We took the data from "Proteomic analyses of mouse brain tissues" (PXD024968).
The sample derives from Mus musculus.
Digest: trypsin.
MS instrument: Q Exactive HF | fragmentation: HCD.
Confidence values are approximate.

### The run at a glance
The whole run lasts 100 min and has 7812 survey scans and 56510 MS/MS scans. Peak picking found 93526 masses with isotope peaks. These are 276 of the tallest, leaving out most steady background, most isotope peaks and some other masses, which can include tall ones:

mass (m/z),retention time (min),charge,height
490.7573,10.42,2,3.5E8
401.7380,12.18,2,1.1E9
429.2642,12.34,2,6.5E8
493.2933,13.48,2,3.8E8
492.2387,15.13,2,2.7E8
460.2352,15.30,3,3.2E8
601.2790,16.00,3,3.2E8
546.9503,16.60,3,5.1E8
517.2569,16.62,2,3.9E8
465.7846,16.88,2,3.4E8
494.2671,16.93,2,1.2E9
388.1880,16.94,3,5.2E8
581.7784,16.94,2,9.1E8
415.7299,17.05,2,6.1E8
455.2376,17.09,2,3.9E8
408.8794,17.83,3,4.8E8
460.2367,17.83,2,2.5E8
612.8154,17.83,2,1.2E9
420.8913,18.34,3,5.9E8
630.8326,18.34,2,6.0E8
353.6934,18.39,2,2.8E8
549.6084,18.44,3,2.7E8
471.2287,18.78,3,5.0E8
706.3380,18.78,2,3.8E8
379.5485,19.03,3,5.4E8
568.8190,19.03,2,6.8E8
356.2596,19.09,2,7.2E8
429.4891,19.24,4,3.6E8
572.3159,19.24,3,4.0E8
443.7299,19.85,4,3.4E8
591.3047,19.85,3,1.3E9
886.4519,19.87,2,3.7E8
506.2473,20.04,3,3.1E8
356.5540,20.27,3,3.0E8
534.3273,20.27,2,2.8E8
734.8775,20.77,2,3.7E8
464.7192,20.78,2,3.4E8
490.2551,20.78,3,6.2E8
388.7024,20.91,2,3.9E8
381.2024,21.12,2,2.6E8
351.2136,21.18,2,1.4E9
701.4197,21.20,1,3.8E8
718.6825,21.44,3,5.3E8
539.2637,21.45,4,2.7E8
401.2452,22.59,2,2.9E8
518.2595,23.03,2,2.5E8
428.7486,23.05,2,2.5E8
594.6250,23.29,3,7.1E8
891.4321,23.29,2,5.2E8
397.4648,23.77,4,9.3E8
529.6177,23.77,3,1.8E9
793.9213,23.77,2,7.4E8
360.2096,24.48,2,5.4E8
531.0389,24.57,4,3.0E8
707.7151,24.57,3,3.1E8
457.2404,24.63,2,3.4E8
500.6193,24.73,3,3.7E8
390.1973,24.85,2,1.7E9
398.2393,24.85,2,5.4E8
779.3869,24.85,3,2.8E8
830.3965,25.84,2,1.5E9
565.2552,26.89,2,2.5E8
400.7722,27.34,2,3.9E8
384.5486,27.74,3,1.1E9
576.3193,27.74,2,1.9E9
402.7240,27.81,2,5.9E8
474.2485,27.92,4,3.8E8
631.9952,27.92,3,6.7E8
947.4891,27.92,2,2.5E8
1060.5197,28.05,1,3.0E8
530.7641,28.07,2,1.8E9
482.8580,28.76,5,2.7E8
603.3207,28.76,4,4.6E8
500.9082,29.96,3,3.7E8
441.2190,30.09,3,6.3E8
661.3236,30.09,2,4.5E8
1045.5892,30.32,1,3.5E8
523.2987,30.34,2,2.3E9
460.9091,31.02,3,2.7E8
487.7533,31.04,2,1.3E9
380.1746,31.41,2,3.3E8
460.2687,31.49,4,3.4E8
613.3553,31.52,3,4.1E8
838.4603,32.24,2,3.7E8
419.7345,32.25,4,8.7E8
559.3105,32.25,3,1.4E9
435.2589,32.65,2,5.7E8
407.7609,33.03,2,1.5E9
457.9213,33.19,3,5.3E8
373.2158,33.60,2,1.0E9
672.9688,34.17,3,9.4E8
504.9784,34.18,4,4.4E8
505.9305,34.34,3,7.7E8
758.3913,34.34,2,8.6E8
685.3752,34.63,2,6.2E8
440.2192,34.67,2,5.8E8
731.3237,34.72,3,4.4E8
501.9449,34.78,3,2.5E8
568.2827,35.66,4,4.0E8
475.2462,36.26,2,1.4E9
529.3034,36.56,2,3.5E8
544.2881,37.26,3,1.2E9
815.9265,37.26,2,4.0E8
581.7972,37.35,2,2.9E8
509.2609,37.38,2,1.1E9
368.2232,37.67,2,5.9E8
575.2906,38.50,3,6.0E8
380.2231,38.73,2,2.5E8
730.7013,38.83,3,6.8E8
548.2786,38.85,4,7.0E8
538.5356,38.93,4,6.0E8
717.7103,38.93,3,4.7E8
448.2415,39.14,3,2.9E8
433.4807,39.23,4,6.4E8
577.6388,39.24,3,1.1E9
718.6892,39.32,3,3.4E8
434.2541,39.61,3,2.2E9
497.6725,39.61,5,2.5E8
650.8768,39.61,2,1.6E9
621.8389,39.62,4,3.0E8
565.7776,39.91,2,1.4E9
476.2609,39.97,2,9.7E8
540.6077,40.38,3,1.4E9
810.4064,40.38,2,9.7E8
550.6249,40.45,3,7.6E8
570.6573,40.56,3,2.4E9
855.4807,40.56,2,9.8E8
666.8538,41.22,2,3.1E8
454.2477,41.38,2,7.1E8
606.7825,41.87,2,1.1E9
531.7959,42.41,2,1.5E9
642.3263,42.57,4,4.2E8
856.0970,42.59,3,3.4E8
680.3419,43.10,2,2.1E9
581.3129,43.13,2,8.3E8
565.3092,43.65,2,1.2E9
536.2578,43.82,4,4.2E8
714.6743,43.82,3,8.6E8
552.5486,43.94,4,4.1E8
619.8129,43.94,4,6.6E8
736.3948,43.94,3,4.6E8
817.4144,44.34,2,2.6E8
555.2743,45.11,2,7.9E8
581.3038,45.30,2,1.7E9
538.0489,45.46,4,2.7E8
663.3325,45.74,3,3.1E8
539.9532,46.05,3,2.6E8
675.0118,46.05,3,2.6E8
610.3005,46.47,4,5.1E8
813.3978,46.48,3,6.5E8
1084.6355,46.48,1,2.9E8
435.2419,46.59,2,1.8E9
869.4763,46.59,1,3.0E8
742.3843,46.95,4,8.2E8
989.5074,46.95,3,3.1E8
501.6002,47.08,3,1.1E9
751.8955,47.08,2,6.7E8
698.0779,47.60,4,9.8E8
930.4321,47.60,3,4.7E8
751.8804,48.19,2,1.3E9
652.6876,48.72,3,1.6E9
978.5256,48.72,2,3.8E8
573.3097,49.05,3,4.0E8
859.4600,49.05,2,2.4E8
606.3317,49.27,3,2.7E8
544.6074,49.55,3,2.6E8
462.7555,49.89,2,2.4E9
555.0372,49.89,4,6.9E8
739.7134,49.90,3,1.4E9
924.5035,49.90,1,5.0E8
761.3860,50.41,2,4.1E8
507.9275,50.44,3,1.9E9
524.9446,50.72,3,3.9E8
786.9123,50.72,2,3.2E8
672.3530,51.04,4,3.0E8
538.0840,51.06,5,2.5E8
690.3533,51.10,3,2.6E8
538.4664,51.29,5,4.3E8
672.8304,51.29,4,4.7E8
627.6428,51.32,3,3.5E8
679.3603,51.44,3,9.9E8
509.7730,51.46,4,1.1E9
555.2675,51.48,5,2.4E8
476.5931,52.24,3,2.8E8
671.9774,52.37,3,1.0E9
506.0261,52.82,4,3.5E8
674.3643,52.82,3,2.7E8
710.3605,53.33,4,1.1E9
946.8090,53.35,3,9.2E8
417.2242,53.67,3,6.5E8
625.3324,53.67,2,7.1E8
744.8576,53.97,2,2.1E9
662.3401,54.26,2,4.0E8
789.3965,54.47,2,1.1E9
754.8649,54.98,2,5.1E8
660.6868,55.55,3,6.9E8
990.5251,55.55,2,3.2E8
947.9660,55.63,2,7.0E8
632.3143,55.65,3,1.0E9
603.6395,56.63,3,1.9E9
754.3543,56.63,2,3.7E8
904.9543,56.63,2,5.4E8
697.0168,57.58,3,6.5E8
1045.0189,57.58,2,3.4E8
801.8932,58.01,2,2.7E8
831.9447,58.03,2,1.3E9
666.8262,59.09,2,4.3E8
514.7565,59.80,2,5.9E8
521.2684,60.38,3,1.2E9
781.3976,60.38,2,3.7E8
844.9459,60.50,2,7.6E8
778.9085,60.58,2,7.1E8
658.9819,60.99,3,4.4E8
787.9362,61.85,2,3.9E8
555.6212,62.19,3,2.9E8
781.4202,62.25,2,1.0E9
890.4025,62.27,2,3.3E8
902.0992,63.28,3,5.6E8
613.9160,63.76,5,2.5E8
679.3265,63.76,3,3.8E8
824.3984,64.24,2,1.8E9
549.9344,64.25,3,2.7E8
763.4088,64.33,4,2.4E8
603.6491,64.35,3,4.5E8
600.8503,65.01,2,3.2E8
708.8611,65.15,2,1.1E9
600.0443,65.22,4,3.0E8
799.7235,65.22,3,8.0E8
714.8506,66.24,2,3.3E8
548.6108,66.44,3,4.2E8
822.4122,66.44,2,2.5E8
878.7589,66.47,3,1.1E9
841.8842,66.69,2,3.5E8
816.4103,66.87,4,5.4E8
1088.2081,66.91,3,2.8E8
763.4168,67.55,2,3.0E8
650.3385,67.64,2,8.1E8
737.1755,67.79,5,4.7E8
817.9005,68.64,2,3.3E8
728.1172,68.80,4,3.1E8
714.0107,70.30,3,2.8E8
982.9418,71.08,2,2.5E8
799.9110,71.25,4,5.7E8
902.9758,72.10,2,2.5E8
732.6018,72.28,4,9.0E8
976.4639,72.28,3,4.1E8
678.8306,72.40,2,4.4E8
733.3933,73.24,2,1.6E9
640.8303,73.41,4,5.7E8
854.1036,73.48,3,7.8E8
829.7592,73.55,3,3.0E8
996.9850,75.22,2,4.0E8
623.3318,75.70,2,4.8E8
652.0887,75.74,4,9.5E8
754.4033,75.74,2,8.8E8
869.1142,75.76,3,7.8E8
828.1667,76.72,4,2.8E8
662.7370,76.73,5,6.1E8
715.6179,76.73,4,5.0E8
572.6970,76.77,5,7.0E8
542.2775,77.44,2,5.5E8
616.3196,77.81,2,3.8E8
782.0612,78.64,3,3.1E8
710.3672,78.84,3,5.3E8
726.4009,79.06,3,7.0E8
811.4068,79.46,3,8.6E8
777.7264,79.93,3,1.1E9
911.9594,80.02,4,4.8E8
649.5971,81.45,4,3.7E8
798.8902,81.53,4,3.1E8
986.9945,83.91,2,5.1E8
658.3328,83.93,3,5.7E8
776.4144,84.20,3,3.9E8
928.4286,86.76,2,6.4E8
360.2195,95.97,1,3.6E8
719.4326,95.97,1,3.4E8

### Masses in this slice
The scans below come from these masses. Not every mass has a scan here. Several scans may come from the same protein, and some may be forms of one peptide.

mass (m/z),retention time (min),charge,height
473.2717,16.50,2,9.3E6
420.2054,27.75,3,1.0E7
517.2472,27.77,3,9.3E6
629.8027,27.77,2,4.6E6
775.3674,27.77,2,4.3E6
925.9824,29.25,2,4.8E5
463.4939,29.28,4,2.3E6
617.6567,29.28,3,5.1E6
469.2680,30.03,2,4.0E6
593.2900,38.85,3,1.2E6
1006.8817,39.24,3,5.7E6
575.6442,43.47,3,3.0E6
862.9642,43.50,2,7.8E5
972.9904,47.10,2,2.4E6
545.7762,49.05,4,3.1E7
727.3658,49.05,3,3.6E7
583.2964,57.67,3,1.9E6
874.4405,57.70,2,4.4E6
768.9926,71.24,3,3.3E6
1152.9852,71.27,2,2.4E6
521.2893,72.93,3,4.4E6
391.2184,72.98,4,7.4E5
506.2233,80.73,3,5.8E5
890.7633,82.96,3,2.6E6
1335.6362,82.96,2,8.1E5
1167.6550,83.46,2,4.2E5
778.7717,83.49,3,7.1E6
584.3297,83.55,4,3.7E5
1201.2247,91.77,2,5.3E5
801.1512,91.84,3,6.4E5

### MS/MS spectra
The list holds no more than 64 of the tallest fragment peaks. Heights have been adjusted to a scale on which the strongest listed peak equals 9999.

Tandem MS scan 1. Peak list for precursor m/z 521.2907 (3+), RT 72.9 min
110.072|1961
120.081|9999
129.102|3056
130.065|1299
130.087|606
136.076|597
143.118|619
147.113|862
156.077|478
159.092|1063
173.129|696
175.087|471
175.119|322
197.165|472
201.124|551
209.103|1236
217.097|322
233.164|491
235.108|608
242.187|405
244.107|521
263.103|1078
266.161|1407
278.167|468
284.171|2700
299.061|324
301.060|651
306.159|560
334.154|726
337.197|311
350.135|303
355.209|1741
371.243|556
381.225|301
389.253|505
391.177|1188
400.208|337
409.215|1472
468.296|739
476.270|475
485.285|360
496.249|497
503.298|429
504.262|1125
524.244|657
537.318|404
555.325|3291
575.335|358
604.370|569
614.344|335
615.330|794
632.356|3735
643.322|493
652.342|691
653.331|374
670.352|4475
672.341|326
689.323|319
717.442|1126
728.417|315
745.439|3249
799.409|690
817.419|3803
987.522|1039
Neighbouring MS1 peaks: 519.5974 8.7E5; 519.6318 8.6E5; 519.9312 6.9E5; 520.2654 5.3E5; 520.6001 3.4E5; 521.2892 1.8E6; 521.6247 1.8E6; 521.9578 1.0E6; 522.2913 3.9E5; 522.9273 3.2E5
Annotation:
147.113 → y1 +K
284.171 → y2 +H
355.209 → y3 +A
468.296 → y4 +L
555.325 → y5 +S
278.167 → y5^2
670.352 → y6 +D
817.419 → y7 +F
409.215 → y7^2
987.522 → y9 +GI
242.187 → b2 +KL
389.253 → b3 +F
575.335 → b4 +W
632.356 → b5 +G
745.439 → b6 +I
129.102 → y1-H2O
130.087 → y1-NH3
266.161 → y2-H2O
337.197 → y3-H2O
537.318 → y5-H2O
652.342 → y6-H2O
653.331 → y6-NH3
799.409 → y7-H2O
400.208 → y7-H2O^2
371.243 → b3-H2O
614.344 → b5-H2O
615.330 → b5-NH3
728.417 → b6-NH3
717.442 → a6
173.129 → internal SL-CO
201.124 → internal SL
209.103 → internal AH
235.108 → internal FD-CO
244.107 → internal WG
263.103 → internal FD
306.159 → internal FW-CO
334.154 → internal FW
350.135 → internal FDS
391.177 → internal FWG
504.262 → internal LFWG
110.072 → imm. H
120.081 → imm. F
159.092 → imm. W
Suggested sequence: KLFWGIFDSLAHK - 0.99

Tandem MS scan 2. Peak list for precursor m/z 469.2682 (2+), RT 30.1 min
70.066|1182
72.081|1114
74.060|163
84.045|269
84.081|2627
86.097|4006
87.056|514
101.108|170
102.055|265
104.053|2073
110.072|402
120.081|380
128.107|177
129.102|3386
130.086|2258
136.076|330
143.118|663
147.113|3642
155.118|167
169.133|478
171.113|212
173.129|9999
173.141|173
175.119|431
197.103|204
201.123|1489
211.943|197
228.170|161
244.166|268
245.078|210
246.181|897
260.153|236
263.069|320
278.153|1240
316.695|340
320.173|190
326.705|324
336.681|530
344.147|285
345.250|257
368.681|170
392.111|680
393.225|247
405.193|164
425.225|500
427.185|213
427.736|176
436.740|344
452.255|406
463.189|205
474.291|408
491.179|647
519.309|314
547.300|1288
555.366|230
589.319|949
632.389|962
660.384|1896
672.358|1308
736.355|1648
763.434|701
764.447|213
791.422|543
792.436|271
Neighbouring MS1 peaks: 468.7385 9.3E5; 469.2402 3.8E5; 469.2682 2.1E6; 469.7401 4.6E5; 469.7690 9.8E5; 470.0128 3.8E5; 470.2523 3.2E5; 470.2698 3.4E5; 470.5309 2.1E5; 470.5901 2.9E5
Annotation:
147.113 → y1 +K
278.153 → y2 +M
547.300 → b5
660.384 → b6 +L
791.422 → b7 +M
129.102 → y1-H2O
130.086 → y1-NH3
197.103 → b2-NH3
632.389 → a6
763.434 → a7
84.081 → imm. K-NH3
86.097 → imm. L/I
101.108 → imm. K
104.053 → imm. M
136.076 → imm. Y
Suggested sequence: GRYGLLMK - 0.90
Probably co-isolated: SLM[Oxidation]DEVVK [z=2] - b2 201.123, y2 246.181, y3 345.250, b4 463.189, y4 474.291, y5 589.319, y6 736.355

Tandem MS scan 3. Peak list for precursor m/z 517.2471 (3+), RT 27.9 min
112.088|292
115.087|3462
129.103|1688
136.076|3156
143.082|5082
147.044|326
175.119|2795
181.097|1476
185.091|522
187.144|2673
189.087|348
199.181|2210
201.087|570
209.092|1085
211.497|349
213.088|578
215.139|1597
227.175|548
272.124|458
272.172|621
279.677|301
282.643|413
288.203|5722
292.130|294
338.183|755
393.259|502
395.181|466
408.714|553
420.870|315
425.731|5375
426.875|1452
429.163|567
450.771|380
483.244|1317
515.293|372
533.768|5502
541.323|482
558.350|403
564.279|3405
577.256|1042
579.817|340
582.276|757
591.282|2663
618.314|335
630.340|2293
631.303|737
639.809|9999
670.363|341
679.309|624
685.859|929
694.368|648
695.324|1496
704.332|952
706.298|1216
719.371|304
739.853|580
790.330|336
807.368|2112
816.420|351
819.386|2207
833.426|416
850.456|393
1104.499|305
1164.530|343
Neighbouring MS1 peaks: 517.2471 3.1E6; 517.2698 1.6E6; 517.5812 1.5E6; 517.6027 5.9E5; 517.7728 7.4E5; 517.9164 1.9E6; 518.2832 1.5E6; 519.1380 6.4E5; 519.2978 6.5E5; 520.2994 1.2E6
Annotation:
175.119 → y1 +R
558.350 → y4 +NLR
279.677 → y4^2
850.456 → y6 +YE
425.731 → y6^2
483.244 → y7^2 +D
533.768 → y8^2 +T
591.282 → y9^2 +D
639.809 → y10^2 +P
426.875 → y10^3
704.332 → y11^2 +E
739.853 → y12^2 +A
143.082 → b2 +AA
272.124 → b3 +E
541.323 → y4-NH3
670.363 → y5-NH3
833.426 → y6-NH3
1164.530 → y9-NH3
582.276 → y9-H2O^2
695.324 → y11-H2O^2
679.309 → b12-H2O^2
115.087 → a2
185.091 → internal PD-CO
201.087 → internal AE
213.088 → internal PD
429.163 → internal PDTD
112.088 → imm. R-NH3
136.076 → imm. Y
Suggested sequence: AAEPDTDYENLRR - 0.99

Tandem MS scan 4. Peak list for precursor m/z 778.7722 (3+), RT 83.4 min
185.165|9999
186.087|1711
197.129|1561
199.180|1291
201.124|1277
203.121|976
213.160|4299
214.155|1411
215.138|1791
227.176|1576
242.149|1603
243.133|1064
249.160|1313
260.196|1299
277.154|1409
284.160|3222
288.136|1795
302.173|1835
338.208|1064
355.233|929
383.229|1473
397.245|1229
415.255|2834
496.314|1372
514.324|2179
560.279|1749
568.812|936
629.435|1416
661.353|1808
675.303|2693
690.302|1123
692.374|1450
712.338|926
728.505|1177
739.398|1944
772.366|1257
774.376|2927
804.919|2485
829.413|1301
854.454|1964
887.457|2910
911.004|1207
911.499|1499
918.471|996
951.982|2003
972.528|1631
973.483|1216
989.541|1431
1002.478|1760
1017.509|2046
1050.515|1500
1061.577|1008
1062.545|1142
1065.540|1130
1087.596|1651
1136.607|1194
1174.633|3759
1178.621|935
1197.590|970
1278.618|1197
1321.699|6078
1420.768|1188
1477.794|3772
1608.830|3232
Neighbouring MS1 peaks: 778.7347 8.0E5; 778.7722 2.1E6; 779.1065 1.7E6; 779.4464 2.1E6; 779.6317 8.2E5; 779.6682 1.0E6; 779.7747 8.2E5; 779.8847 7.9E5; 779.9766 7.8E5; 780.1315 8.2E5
Annotation:
260.196 → y2 +LK
629.435 → y5 +KQI
728.505 → y6 +V
1087.596 → y9 +DED
1174.633 → y10 +S
1321.699 → y11 +F
661.353 → y11^2
1420.768 → y12 +V
1477.794 → y13 +G
739.398 → y13^2
1608.830 → y14 +M
804.919 → y14^2
854.454 → y15^2 +V
1061.577 → y19^2
213.160 → b2 +LV
514.324 → b5 +STL
383.229 → b4-H2O
496.314 → b5-H2O
185.165 → a2
197.129 → internal TL-H2O
199.180 → internal LL-CO
215.138 → internal TL
227.176 → internal LL
284.160 → internal STL-H2O
288.136 → internal VMG
302.173 → internal STL
355.233 → internal QIL
415.255 → internal STLL
Suggested sequence: LVSTLLVMGVFSDEDVKQILK - 0.99
Probably co-isolated: QLHELAPSIFFYLVDAEQGR [z=3] - b2 242.149, y5 560.279, y6 675.303, b6 692.374, y7 774.376, y8 887.457, b9 989.541, y9 1050.515, b10 1136.607, y10 1197.590

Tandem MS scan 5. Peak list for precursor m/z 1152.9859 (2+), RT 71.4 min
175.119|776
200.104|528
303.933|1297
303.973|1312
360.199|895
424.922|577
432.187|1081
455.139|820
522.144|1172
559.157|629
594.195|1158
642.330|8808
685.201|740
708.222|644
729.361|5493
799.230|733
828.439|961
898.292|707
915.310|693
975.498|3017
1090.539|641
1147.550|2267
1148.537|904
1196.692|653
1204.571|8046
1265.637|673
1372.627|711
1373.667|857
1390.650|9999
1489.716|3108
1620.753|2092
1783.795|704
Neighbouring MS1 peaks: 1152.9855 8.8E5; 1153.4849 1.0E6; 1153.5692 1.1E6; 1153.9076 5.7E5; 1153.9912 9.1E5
Annotation:
175.119 → y1 +R
360.199 → y3 +QG
642.330 → y6 +PGQ
729.361 → y7 +S
828.439 → y8 +V
975.498 → y9 +F
1090.539 → y10 +D
1147.550 → y11 +G
1204.571 → y12 +G
1390.650 → y13 +W
1489.716 → y14 +V
1620.753 → y15 +M
1783.795 → y16 +Y
522.144 → b4
685.201 → b5 +Y
915.310 → b7 +MV
1372.627 → y13-H2O
799.230 → b6-NH3
898.292 → b7-NH3
455.139 → internal C[Carbamidomethyl]YM
Suggested sequence: C[Carbamidomethyl]SNC[Carbamidomethyl]YMVWGGDFVSPGQQGR - 0.99

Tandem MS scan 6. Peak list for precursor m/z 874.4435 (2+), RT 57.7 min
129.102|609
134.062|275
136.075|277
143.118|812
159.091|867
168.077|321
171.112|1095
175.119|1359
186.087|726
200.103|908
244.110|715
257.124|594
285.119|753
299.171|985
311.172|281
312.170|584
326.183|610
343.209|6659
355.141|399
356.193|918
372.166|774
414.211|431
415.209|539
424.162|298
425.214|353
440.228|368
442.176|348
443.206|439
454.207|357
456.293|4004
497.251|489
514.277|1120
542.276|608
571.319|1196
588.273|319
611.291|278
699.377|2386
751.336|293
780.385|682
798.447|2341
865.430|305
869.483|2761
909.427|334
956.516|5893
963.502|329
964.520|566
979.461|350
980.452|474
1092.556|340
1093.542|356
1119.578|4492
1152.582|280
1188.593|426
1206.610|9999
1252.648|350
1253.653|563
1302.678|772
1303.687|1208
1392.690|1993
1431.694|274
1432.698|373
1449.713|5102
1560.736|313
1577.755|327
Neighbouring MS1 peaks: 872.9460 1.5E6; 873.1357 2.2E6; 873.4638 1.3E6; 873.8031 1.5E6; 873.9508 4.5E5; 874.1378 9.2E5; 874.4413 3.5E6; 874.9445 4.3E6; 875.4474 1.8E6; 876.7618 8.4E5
Annotation:
175.119 → y1 +R
343.209 → y3 +PA
456.293 → y4 +I
571.319 → y5 +D
699.377 → y6 +Q
798.447 → y7 +V
869.483 → y8 +A
956.516 → y9 +S
1119.578 → y10 +Y
1206.610 → y11 +S
1392.690 → y12 +W
1449.713 → y13 +G
1577.755 → y14 +Q
171.112 → b2 +VA
299.171 → b3 +Q
356.193 → b4 +G
542.276 → b5 +W
326.183 → y3-NH3
1188.593 → y11-H2O
1431.694 → y13-H2O
1560.736 → y14-NH3
780.385 → y14-H2O^2
611.291 → b6-H2O
143.118 → a2
514.277 → a5
865.430 → parent-H2O^2
186.087 → internal QG
200.103 → internal AQ
244.110 → internal GW
257.124 → internal AQG
372.166 → internal QGW
443.206 → internal AQGW
136.075 → imm. Y
159.091 → imm. W
1432.698 → y13-H2O isotope
Suggested sequence: VAQGWSYSAVQDIPAR - 0.99

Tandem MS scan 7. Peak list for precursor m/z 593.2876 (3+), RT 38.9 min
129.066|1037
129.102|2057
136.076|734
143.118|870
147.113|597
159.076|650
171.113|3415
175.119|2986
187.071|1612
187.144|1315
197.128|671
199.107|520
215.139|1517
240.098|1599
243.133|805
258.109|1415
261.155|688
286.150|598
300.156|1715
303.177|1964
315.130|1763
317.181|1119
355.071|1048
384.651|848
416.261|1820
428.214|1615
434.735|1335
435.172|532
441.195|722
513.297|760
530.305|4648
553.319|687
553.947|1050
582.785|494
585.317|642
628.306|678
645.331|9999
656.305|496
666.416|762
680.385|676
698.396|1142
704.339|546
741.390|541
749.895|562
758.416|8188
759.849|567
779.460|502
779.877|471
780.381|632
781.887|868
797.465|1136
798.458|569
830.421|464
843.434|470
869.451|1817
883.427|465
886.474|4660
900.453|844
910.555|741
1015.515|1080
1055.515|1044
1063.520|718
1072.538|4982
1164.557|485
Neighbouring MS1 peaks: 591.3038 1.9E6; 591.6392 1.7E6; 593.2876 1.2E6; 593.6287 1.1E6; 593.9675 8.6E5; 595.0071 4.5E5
Annotation:
147.113 → y1 +K
261.155 → y2 +N
843.434 → y7
900.453 → y8 +G
1063.520 → y9 +Y
1164.557 → y10 +T
582.785 → y10^2
704.339 → y12^2 +GW
243.133 → b2 +IE
428.214 → b4 +QG
129.102 → y1-H2O
883.427 → y8-NH3
759.849 → y13-NH3^2
215.139 → a2
136.076 → imm. Y
Suggested sequence: IEQGWTYGPVRDDNK - 0.90

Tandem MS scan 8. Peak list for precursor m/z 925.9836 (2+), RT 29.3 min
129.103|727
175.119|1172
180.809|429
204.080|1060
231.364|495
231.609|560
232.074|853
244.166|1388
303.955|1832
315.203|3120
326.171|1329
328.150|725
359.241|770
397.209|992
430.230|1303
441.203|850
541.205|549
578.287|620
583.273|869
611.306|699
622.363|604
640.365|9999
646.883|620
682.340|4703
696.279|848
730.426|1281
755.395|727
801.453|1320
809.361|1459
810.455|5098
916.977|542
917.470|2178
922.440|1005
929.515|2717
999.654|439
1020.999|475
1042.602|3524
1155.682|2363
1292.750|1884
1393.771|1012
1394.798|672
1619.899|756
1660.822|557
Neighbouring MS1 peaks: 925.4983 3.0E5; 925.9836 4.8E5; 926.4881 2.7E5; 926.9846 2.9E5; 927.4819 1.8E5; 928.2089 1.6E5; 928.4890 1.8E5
Annotation:
175.119 → y1 +R
359.241 → y3 +AL
730.426 → y7
801.453 → y8 +A
929.515 → y9 +Q
1042.602 → y10 +I
1155.682 → y11 +L
1292.750 → y12 +H
646.883 → y12^2
1393.771 → y13 +T
1619.899 → y15 +PE
810.455 → y15^2
232.074 → b2 +C[Carbamidomethyl]A
696.279 → b6
809.361 → b7 +L
922.440 → b8 +I
682.340 → b13^2
541.205 → b5-H2O
204.080 → a2
916.977 → parent-H2O^2
917.470 → parent-NH3^2
328.150 → internal PET
Suggested sequence: C[Carbamidomethyl]APETHLIQAGKGEALR - 0.99

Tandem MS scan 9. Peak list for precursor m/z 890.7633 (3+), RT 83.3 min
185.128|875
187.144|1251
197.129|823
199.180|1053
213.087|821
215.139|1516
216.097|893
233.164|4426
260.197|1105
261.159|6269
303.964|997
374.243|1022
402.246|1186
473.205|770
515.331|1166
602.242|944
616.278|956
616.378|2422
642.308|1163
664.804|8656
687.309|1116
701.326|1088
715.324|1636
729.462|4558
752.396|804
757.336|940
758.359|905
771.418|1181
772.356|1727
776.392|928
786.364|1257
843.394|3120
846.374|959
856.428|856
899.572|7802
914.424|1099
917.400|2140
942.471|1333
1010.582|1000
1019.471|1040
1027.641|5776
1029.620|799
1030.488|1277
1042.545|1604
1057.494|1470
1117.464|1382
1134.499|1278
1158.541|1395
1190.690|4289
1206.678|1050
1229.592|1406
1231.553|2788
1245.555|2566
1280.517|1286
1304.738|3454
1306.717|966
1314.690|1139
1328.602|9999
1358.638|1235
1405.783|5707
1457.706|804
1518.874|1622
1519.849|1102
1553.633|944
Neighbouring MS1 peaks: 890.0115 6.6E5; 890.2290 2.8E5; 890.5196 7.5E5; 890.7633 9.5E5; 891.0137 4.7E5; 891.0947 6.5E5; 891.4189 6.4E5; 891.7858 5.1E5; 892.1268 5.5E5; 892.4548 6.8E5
Annotation:
642.308 → y6
757.336 → y7 +D
1019.471 → y9 +YV
1134.499 → y10 +D
1231.553 → y11 +P
616.278 → y11^2
1328.602 → y12 +P
664.804 → y12^2
185.128 → b2 +IA
846.374 → b7
917.400 → b8 +A
1030.488 → b9 +I
1158.541 → b11 +AG
1229.592 → b12 +A
1117.464 → y10-NH3
473.205 → internal PPDY
602.242 → internal PC[Carbamidomethyl]LC[Carbamidomethyl]A
715.324 → internal PC[Carbamidomethyl]LC[Carbamidomethyl]AI
Suggested sequence: IAMPC[Carbamidomethyl]LC[Carbamidomethyl]AIAGALPPDYVDASYSSK - 0.90
Probably co-isolated: FLITNYQGILTLNIR [z=2] - b2 261.159, b3 374.243, y3 402.246, y4 515.331, y5 616.378, y6 729.462, b6 752.396, y8 899.572, y10 1190.690, y11 1304.738, y12 1405.783, y13 1518.874

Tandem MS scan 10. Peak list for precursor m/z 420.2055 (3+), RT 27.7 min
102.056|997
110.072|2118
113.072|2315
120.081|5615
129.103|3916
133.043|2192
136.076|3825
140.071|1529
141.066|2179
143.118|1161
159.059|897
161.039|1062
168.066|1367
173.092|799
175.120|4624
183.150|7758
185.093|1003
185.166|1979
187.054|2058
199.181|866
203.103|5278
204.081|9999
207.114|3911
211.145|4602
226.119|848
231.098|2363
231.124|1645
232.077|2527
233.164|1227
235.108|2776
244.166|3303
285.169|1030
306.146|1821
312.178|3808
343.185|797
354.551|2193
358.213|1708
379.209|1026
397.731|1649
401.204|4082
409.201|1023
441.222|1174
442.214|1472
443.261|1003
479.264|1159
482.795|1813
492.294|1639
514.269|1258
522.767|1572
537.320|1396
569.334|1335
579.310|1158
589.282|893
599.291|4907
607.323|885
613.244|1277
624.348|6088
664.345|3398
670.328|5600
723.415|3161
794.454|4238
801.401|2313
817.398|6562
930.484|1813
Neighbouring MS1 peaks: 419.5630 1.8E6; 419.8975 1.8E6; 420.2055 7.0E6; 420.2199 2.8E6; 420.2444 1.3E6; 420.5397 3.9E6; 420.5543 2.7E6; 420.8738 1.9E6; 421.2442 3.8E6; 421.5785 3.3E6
Annotation:
175.120 → y1 +R
312.178 → y2 +H
441.222 → y3 +E
599.291 → y5 +GT
670.328 → y6 +A
817.398 → y7 +F
409.201 → y7^2
930.484 → y8 +L
514.269 → y9^2 +P
343.185 → y9^3
232.077 → b2 +C[Carbamidomethyl]A
442.214 → b4 +PL
589.282 → b5 +F
133.043 → a1
204.081 → a2
358.213 → internal PLF
102.056 → imm. E
110.072 → imm. H
120.081 → imm. F
Suggested sequence: C[Carbamidomethyl]APLFAGTEHR - 0.99
Probably co-isolated: VLDKHGDIFGR [z=3] - y3 379.209, y4 492.294, y5 607.323, y6 664.345, y7 801.401

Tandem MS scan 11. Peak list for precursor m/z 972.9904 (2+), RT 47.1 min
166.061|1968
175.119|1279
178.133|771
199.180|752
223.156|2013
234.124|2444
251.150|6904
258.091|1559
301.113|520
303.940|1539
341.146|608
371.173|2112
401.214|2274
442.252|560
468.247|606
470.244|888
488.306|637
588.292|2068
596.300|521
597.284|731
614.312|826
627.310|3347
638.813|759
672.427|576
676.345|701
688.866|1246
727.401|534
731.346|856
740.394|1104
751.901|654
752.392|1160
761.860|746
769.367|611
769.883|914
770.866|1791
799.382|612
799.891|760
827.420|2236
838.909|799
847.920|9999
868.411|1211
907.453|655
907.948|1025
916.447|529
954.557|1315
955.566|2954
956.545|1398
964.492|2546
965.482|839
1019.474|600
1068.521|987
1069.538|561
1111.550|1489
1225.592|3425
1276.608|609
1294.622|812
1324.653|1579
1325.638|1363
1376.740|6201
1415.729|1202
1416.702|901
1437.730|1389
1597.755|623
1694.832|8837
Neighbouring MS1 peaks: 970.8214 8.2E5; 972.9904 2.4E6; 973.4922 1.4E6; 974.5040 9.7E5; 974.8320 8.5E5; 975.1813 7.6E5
Annotation:
175.119 → y1 +R
401.214 → y3 +PE
627.310 → y5 +PE
740.394 → y6 +L
827.420 → y7 +S
964.492 → y8 +H
1111.550 → y9 +F
1225.592 → y10 +N
1324.653 → y11 +V
1437.730 → y12 +L
1597.755 → y13 +C[Carbamidomethyl]
799.382 → y13^2
1694.832 → y14 +P
847.920 → y14^2
916.447 → y15^2 +H
251.150 → b2 +LH
1415.729 → b12
838.909 → y14-H2O^2
907.453 → y15-H2O^2
223.156 → a2
258.091 → internal PC[Carbamidomethyl]
371.173 → internal PC[Carbamidomethyl]L
470.244 → internal PC[Carbamidomethyl]LV
799.891 → y13^2 isotope
907.948 → y15-H2O^2 isotope
Suggested sequence: LHPC[Carbamidomethyl]LVNFHSLPEPER - 0.99

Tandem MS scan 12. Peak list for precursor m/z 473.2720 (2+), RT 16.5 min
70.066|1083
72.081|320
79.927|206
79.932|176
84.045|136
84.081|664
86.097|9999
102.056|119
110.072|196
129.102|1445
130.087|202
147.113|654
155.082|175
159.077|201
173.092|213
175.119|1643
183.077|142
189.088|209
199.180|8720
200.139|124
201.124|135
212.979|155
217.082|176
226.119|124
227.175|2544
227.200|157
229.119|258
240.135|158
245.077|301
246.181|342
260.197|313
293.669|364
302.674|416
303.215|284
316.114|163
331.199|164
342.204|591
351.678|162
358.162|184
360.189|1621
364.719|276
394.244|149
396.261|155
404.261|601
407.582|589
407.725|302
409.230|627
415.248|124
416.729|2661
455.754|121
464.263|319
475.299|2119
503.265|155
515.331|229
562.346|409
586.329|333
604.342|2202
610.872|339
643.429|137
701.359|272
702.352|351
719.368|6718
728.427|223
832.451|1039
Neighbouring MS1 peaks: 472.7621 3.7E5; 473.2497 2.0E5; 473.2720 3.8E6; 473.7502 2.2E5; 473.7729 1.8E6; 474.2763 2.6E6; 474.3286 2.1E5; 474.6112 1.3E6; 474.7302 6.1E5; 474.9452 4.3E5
Annotation:
175.119 → y1 +R
303.215 → y2 +K
404.261 → y3 +T
475.299 → y4 +A
604.342 → y5 +E
302.674 → y5^2
719.368 → y6 +D
360.189 → y6^2
832.451 → y7 +L
416.729 → y7^2
227.175 → b2 +LL
342.204 → b3 +D
586.329 → y5-H2O
293.669 → y5-H2O^2
701.359 → y6-H2O
351.678 → y6-NH3^2
407.725 → y7-H2O^2
199.180 → a2
464.263 → parent-H2O^2
155.082 → internal AT-H2O
173.092 → internal AT
201.124 → internal LD-CO
217.082 → internal DE-CO
229.119 → internal LD
245.077 → internal DE
316.114 → internal DEA
358.162 → internal LDE
84.045 → imm. E-H2O
84.081 → imm. K-NH3
86.097 → imm. L/I
102.056 → imm. E
Suggested sequence: LLDEATKR - 0.99

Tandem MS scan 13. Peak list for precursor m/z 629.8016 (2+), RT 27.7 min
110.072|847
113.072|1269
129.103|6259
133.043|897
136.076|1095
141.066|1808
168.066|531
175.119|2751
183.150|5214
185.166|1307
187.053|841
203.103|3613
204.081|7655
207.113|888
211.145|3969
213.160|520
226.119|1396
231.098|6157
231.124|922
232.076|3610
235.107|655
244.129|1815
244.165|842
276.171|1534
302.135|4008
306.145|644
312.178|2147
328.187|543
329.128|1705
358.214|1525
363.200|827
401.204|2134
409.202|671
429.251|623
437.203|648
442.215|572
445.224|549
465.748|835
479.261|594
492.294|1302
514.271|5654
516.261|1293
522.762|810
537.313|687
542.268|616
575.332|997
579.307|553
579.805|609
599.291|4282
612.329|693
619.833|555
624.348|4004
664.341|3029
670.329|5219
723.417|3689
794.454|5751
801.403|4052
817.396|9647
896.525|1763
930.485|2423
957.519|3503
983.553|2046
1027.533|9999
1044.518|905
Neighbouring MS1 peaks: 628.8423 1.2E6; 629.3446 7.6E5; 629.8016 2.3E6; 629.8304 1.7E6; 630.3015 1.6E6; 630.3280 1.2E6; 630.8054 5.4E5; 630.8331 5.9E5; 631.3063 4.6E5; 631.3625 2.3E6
The same neutral mass as scan 10, at another charge and at about the same time. Shared peaks include that scan's y1, y2, y5, y6, y7, y7^2, y8 and y9^2.
Annotation:
175.119 → y1 +R
312.178 → y2 +H
542.268 → y4 +TE
599.291 → y5 +G
670.329 → y6 +A
817.396 → y7 +F
409.202 → y7^2
930.485 → y8 +L
465.748 → y8^2
1027.533 → y9 +P
514.271 → y9^2
232.076 → b2 +C[Carbamidomethyl]A
329.128 → b3 +P
442.215 → b4 +L
133.043 → a1
204.081 → a2
183.150 → internal PL-CO
211.145 → internal PL
358.214 → internal PLF
429.251 → internal APLF
110.072 → imm. H
Suggested sequence: C[Carbamidomethyl]APLFAGTEHR - 0.99
Probably co-isolated: TEAYAVSSFKR [z=2] - b2 231.098, b3 302.135, y4 537.313, y5 624.348, y6 723.417, y7 794.454, y8 957.519

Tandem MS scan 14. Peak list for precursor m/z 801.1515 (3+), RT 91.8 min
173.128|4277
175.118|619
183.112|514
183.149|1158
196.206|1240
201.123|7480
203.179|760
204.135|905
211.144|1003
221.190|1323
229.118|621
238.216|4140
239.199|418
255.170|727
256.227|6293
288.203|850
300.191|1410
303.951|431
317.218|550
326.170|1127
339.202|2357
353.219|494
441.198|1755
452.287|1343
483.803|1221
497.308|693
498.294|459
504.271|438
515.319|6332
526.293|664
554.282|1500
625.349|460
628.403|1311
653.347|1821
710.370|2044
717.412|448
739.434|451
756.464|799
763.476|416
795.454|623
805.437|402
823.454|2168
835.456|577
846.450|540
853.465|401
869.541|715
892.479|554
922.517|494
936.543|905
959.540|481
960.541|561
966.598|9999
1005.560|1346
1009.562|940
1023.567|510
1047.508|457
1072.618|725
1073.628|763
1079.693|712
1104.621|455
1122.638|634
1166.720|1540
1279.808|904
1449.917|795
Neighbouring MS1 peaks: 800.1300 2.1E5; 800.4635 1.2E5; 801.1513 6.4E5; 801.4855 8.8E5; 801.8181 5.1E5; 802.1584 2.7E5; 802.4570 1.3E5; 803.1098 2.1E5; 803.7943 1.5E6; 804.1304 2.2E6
Annotation:
204.135 → y2 +GK
317.218 → y3 +L
515.319 → y5 +PT
628.403 → y6 +I
756.464 → y7 +Q
869.541 → y8 +L
966.598 → y9 +P
483.803 → y9^2
1079.693 → y10 +L
1166.720 → y11 +S
1279.808 → y12 +I
1449.917 → y14 +GI
201.123 → b2 +SL
300.191 → b3 +V
625.349 → b6 +PLD
853.465 → b8 +DL
1009.562 → b10 +VG
1122.638 → b11 +I
497.308 → y5-H2O
498.294 → y5-NH3
739.434 → y7-NH3
183.112 → b2-H2O
835.456 → b8-H2O
1104.621 → b11-H2O
173.128 → a2
183.149 → internal PL-CO
211.144 → internal PL
229.118 → internal LD
326.170 → internal PLD
339.202 → internal PLQ
441.198 → internal PLDD
452.287 → internal LPLQ
554.282 → internal PLDDL
653.347 → internal PLDDLV
Suggested sequence: SLVPLDDLVGIISLPLQIPTLGK - 0.99

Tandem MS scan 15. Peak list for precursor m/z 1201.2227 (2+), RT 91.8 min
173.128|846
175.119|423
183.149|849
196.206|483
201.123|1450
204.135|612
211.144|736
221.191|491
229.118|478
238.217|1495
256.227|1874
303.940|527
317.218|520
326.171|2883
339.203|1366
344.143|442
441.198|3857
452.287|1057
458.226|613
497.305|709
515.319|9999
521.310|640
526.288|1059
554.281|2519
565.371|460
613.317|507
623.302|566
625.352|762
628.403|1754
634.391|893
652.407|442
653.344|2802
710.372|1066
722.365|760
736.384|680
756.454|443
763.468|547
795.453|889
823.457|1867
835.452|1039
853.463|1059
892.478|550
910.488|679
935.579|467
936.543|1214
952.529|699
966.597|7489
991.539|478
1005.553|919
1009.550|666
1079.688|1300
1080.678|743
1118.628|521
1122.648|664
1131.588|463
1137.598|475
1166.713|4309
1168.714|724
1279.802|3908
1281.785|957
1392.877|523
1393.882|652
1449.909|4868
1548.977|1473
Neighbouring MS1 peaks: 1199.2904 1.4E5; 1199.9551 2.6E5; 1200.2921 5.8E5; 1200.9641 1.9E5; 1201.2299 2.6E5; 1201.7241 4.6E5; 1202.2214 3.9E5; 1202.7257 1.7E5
The same neutral mass as scan 14, in a different charge state and at about the same time. The peaks in common include scan 14's y5, y6, y7, y9, y10, y11, y12 and y14.
Annotation:
204.135 → y2 +GK
317.218 → y3 +L
515.319 → y5 +PT
628.403 → y6 +I
756.454 → y7 +Q
966.597 → y9 +PL
1079.688 → y10 +L
1166.713 → y11 +S
1279.802 → y12 +I
1392.877 → y13 +I
1449.909 → y14 +G
1548.977 → y15 +V
201.123 → b2 +SL
625.352 → b6
853.463 → b8 +DL
952.529 → b9 +V
1009.550 → b10 +G
1122.648 → b11 +I
497.305 → y5-H2O
722.365 → b7-H2O
835.452 → b8-H2O
991.539 → b10-H2O
173.128 → a2
183.149 → internal PL-CO
211.144 → internal PL
229.118 → internal LD
326.171 → internal PLD
339.203 → internal PLQ
344.143 → internal LDD
441.198 → internal PLDD
452.287 → internal LPLQ
554.281 → internal PLDDL
1393.882 → y13 isotope
Suggested sequence: SLVPLDDLVGIISLPLQIPTLGK - 0.99

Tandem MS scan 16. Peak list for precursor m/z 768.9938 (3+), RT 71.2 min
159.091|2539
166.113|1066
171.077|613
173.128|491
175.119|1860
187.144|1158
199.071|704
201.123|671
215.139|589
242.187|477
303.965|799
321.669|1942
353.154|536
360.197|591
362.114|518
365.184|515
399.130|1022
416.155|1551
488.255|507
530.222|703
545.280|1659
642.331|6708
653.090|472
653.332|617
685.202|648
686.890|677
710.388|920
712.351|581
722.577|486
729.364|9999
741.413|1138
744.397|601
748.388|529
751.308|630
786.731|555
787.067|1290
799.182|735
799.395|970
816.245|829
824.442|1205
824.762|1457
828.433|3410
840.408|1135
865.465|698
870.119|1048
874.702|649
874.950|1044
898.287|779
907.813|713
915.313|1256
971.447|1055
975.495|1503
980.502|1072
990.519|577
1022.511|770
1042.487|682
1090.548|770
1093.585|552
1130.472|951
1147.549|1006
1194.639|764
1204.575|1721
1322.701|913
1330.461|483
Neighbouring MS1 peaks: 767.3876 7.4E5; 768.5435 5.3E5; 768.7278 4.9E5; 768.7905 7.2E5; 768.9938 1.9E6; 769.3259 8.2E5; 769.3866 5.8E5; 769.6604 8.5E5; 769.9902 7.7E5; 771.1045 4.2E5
Same neutral mass as scan 5, at another charge and at about the same time. Shared peaks include scan 5's y1, y3, y6, y7, y8, y9, y11 and y12.
Annotation:
175.119 → y1 +R
360.197 → y3 +QG
488.255 → y4 +Q
545.280 → y5 +G
642.331 → y6 +P
321.669 → y6^2
729.364 → y7 +S
365.184 → y7^2
828.433 → y8 +V
975.495 → y9 +F
1147.549 → y11 +GD
1204.575 → y12 +G
362.114 → b3 +C[Carbamidomethyl]SN
685.202 → b5 +C[Carbamidomethyl]Y
816.245 → b6 +M
915.313 → b7 +V
1330.461 → b11
898.287 → b7-NH3
416.155 → internal WGGD
159.091 → imm. W
Suggested sequence: C[Carbamidomethyl]SNC[Carbamidomethyl]YMVWGGDFVSPGQQGR - 0.99

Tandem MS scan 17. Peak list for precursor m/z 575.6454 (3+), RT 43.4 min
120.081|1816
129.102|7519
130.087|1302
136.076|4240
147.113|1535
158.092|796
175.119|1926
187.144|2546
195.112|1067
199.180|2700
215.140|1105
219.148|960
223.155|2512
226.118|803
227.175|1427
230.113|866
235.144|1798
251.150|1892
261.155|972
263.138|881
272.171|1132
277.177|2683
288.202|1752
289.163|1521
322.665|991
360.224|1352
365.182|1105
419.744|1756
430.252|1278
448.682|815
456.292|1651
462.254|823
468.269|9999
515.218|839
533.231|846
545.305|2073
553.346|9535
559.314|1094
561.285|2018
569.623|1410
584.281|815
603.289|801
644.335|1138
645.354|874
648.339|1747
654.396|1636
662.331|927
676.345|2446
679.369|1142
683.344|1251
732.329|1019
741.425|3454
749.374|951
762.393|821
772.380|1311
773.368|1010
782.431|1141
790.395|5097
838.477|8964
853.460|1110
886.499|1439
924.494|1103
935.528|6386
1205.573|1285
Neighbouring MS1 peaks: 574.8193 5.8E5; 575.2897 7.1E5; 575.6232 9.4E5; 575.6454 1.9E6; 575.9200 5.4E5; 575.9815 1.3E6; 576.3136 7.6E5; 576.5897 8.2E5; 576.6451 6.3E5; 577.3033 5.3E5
Annotation:
175.119 → y1 +R
272.171 → y2 +P
456.292 → y4 +AL
553.346 → y5 +P
277.177 → y5^2
654.396 → y6 +T
741.425 → y7 +S
838.477 → y8 +P
419.744 → y8^2
935.528 → y9 +P
468.269 → y9^2
648.339 → y12^2 +MTQ
749.374 → y14^2 +AM
430.252 → b4
561.285 → b5 +M
662.331 → b6 +T
790.395 → b7 +Q
158.092 → y1-NH3
644.335 → b6-H2O
322.665 → b6-H2O^2
772.380 → b7-H2O
773.368 → b7-NH3
195.112 → internal PP
226.118 → internal QP
230.113 → internal TQ
Suggested sequence: KVAMMTQPPSTPALPR - 0.99

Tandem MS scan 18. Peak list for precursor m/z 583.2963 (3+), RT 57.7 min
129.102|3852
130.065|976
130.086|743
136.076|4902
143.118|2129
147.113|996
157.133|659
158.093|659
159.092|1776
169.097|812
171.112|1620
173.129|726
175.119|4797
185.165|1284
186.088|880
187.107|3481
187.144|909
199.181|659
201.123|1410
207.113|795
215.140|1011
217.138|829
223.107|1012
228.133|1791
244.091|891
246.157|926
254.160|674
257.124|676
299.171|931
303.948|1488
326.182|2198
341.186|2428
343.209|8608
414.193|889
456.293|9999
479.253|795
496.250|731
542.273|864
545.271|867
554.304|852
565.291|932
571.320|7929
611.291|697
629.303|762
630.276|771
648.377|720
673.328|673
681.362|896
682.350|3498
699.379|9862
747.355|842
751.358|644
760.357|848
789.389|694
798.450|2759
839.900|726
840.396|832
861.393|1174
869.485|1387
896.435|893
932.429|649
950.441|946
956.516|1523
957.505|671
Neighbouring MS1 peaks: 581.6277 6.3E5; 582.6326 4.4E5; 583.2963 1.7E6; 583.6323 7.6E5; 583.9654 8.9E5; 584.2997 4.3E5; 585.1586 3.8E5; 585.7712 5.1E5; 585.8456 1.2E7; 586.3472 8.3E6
The same neutral mass as scan 6, at another charge and at about the same time. The peaks in common include that scan's y1, y3, y4, y5, y6, y7, y8 and y9.
Annotation:
175.119 → y1 +R
246.157 → y2 +A
343.209 → y3 +P
456.293 → y4 +I
571.320 → y5 +D
699.379 → y6 +Q
798.450 → y7 +V
869.485 → y8 +A
956.516 → y9 +S
789.389 → y14^2
171.112 → b2 +VA
299.171 → b3 +Q
542.273 → b5 +GW
629.303 → b6 +S
950.441 → b9 +YSA
158.093 → y1-NH3
326.182 → y3-NH3
681.362 → y6-H2O
682.350 → y6-NH3
341.186 → y6-H2O^2
611.291 → b6-H2O
861.393 → b8-H2O
932.429 → b9-H2O
143.118 → a2
169.097 → internal PA
186.088 → internal QG
228.133 → internal VQ
244.091 → internal QD
257.124 → internal AQG
136.076 → imm. Y
159.092 → imm. W
Suggested sequence: VAQGWSYSAVQDIPAR - 0.99

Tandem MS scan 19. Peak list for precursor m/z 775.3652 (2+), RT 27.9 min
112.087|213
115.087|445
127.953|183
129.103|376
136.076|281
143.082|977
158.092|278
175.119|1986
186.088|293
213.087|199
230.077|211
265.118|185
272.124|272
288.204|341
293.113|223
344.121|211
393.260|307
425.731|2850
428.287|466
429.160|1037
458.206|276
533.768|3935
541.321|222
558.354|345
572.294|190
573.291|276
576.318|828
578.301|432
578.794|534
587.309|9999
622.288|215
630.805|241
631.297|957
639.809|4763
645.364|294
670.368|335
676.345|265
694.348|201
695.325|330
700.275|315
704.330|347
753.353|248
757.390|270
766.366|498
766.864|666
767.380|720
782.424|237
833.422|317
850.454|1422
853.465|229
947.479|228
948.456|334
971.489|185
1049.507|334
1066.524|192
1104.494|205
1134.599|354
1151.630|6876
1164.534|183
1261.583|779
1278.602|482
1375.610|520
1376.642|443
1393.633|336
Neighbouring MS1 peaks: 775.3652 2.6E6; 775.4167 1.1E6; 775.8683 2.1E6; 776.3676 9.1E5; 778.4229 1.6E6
The same neutral mass as scan 3, in a different charge state and at about the same time. Shared peaks include scan 3's b3, y1, y4, y6, y6^2, y8^2, y10^2 and y11^2.
Annotation:
175.119 → y1 +R
558.354 → y4 +NLR
850.454 → y6 +YE
425.731 → y6^2
1066.524 → y8 +TD
533.768 → y8^2
1278.602 → y10 +PD
639.809 → y10^2
704.330 → y11^2 +E
143.082 → b2 +AA
272.124 → b3 +E
700.275 → b7
1375.610 → b12
158.092 → y1-NH3
541.321 → y4-NH3
670.368 → y5-NH3
833.422 → y6-NH3
947.479 → y7-H2O
948.456 → y7-NH3
1049.507 → y8-NH3
1164.534 → y9-NH3
1261.583 → y10-NH3
630.805 → y10-H2O^2
631.297 → y10-NH3^2
695.325 → y11-H2O^2
115.087 → a2
766.366 → parent-H2O^2
213.087 → internal PD
265.118 → internal YE-CO
293.113 → internal YE
429.160 → internal PDTD
112.087 → imm. R-NH3
136.076 → imm. Y
766.864 → parent-H2O^2 isotope
Suggested sequence: AAEPDTDYENLRR - 0.99

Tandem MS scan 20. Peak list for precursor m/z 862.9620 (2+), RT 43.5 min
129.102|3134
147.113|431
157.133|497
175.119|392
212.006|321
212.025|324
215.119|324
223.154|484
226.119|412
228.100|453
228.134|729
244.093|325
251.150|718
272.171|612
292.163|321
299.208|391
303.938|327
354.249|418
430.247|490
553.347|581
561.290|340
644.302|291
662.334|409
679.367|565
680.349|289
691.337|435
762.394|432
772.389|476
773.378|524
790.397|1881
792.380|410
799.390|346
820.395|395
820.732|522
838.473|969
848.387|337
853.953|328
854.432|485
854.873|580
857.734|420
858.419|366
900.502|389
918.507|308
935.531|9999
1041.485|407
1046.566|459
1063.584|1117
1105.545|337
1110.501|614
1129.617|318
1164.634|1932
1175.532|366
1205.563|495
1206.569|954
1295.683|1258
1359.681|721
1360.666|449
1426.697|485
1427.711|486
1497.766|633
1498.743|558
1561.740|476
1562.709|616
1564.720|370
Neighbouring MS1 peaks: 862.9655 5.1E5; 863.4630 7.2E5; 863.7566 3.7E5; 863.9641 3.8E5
The same neutral mass as scan 17, at another charge and at about the same time. The peaks in common include that scan's b5, b6, b7, y1, y2, y5, y8 and y9.
Annotation:
175.119 → y1 +R
272.171 → y2 +P
553.347 → y5 +PAL
838.473 → y8 +PST
935.531 → y9 +P
1063.584 → y10 +Q
1164.634 → y11 +T
1295.683 → y12 +M
1426.697 → y13 +M
1497.766 → y14 +A
299.208 → b3 +KVA
430.247 → b4 +M
561.290 → b5 +M
662.334 → b6 +T
790.397 → b7 +Q
918.507 → y9-NH3
1046.566 → y10-NH3
772.389 → b7-H2O
773.378 → b7-NH3
853.953 → parent-H2O^2
226.119 → internal QP
1427.711 → y13 isotope
Suggested sequence: KVAMMTQPPSTPALPR - 0.99

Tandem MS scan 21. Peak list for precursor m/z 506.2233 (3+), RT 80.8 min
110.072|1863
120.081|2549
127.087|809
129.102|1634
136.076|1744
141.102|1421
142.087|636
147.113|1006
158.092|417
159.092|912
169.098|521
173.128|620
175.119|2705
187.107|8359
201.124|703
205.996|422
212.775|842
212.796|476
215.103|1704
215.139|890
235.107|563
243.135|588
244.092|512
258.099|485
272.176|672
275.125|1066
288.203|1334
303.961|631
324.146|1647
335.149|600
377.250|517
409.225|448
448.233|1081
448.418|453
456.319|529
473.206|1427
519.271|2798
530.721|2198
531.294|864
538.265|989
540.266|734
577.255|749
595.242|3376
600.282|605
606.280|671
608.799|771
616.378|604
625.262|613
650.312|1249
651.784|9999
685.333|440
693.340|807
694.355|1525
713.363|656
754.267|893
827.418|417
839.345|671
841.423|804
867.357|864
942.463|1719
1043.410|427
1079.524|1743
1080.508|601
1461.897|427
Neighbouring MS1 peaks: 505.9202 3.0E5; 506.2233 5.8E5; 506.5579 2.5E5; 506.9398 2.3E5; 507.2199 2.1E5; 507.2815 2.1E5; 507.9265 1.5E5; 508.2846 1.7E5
Annotation:
175.119 → y1 +R
335.149 → y2 +C[Carbamidomethyl]
448.233 → y3 +L
519.271 → y4 +A
650.312 → y5 +M
530.721 → y8^2 +D[Cation:Na]C[Carbamidomethyl]L
595.242 → y9^2 +E
651.784 → y10^2 +I
215.103 → b2 +DV
754.267 → b6
867.357 → b7 +L
158.092 → y1-NH3
1043.410 → y8-NH3
187.107 → a2
215.139 → internal IE-CO
243.135 → internal IE
Suggested sequence: DVIEDC[Carbamidomethyl]LMALC[Carbamidomethyl]R plus a sodium ion in place of a proton (+21.982 Da), site not determined - 0.90

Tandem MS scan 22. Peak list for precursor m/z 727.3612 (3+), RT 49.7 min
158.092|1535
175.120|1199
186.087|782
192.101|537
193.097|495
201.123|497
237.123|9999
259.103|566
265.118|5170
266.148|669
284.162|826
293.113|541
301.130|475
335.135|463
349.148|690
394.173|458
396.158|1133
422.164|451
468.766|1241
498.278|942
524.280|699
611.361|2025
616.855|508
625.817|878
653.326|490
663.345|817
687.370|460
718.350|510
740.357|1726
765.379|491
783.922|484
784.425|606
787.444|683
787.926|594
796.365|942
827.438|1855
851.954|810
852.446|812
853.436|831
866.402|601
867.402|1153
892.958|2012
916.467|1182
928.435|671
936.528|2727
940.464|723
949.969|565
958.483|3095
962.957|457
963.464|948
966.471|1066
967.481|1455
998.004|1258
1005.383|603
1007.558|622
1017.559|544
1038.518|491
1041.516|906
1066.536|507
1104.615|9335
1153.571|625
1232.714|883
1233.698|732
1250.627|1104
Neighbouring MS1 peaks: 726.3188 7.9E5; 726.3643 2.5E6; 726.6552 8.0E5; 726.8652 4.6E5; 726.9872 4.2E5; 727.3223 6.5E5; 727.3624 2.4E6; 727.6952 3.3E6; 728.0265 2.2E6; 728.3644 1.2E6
Annotation:
175.120 → y1 +R
498.278 → y4 +SHV
611.361 → y5 +L
936.528 → y8 +PLD
468.766 → y8^2
1007.558 → y9 +A
1104.615 → y10 +P
1232.714 → y11 +K
616.855 → y11^2
783.922 → y14^2 +NGY
827.438 → y15^2 +S
892.958 → y16^2 +M
958.483 → y17^2 +M
265.118 → b2 +TY
396.158 → b3 +M
158.092 → y1-NH3
949.969 → y17-NH3^2
237.123 → a2
201.123 → internal LS
259.103 → internal SNG
266.148 → internal PAP
335.135 → internal NGY
422.164 → internal SNGY
663.345 → internal PLDLSH
784.425 → y14^2 isotope
Suggested sequence: TYMMSNGYKPAPLDLSHVR - 0.99

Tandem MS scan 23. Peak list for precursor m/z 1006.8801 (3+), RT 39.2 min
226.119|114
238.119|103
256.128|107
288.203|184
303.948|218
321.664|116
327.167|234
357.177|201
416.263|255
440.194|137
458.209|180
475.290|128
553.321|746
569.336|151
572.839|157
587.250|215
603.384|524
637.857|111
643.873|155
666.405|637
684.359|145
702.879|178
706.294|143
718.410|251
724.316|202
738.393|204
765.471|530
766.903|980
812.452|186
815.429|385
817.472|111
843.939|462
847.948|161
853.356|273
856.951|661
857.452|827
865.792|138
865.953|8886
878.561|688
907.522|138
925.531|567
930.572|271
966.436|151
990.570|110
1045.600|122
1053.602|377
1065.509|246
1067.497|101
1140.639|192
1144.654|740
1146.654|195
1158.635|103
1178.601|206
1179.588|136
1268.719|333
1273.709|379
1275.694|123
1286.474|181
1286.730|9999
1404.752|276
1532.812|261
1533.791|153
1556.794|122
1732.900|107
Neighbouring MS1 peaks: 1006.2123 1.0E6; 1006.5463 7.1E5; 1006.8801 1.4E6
Annotation: no ion series assigned
Suggested sequence: not identified

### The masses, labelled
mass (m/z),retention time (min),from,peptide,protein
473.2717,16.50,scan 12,LLDEATKR,Ryr1
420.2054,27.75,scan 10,C[Carbamidomethyl]APLFAGTEHR,Ryr1
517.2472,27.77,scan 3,AAEPDTDYENLRR,Ryr1
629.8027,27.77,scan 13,C[Carbamidomethyl]APLFAGTEHR,Ryr1
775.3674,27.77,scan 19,AAEPDTDYENLRR,Ryr1
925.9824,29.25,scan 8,C[Carbamidomethyl]APETHLIQAGKGEALR,Ryr1
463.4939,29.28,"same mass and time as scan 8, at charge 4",C[Carbamidomethyl]APETHLIQAGKGEALR,Ryr1
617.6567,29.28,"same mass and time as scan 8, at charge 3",C[Carbamidomethyl]APETHLIQAGKGEALR,Ryr1
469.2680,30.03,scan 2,GRYGLLMK,Ryr1
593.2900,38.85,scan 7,IEQGWTYGPVRDDNK,Ryr1
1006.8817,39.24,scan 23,no label,-
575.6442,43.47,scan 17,KVAMMTQPPSTPALPR,Ryr1
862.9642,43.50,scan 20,KVAMMTQPPSTPALPR,Ryr1
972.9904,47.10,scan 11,LHPC[Carbamidomethyl]LVNFHSLPEPER,Ryr1
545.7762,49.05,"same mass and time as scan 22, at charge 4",TYMMSNGYKPAPLDLSHVR,Ryr1
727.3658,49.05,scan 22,TYMMSNGYKPAPLDLSHVR,Ryr1
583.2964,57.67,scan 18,VAQGWSYSAVQDIPAR,Ryr1
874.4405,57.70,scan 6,VAQGWSYSAVQDIPAR,Ryr1
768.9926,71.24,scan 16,C[Carbamidomethyl]SNC[Carbamidomethyl]YMVWGGDFVSPGQQGR,Ryr1
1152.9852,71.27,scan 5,C[Carbamidomethyl]SNC[Carbamidomethyl]YMVWGGDFVSPGQQGR,Ryr1
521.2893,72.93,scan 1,KLFWGIFDSLAHK,Ryr1
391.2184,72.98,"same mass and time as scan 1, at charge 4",KLFWGIFDSLAHK,Ryr1
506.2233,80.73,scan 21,DVIEDC[Carbamidomethyl]LMALC[Carbamidomethyl]R + a sodium ion in place of a proton (+21.982 Da) (site open),Ryr1
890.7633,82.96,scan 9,IAMPC[Carbamidomethyl]LC[Carbamidomethyl]AIAGALPPDYVDASYSSK,Ryr1
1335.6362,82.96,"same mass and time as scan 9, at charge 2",IAMPC[Carbamidomethyl]LC[Carbamidomethyl]AIAGALPPDYVDASYSSK,Ryr1
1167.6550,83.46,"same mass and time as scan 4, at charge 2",LVSTLLVMGVFSDEDVKQILK,Ryr1
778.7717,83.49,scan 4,LVSTLLVMGVFSDEDVKQILK,Ryr1
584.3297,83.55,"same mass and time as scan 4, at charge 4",LVSTLLVMGVFSDEDVKQILK,Ryr1
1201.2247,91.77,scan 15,SLVPLDDLVGIISLPLQIPTLGK,Ryr1
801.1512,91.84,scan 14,SLVPLDDLVGIISLPLQIPTLGK,Ryr1

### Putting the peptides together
- Scans 1, 2, 3, 4, 5, 6, 7, 8, 9, 10, 11, 12, 13, 14, 15, 16, 17, 18, 19, 20, 21 and 22: 16 peptides of Ryanodine receptor 1 (Ryr1, E9PZQ0). These scans cover residues 888-902, 904-919, 959-977, 1002-1017, 1027-1034, 1326-1338, 1396-1411, 1490-1509, 1846-1866, 1976-1983, 2437-2453, 2460-2482, 2566-2576, 2602-2613, 2678-2690 and 2699-2723 of its 5035 residues.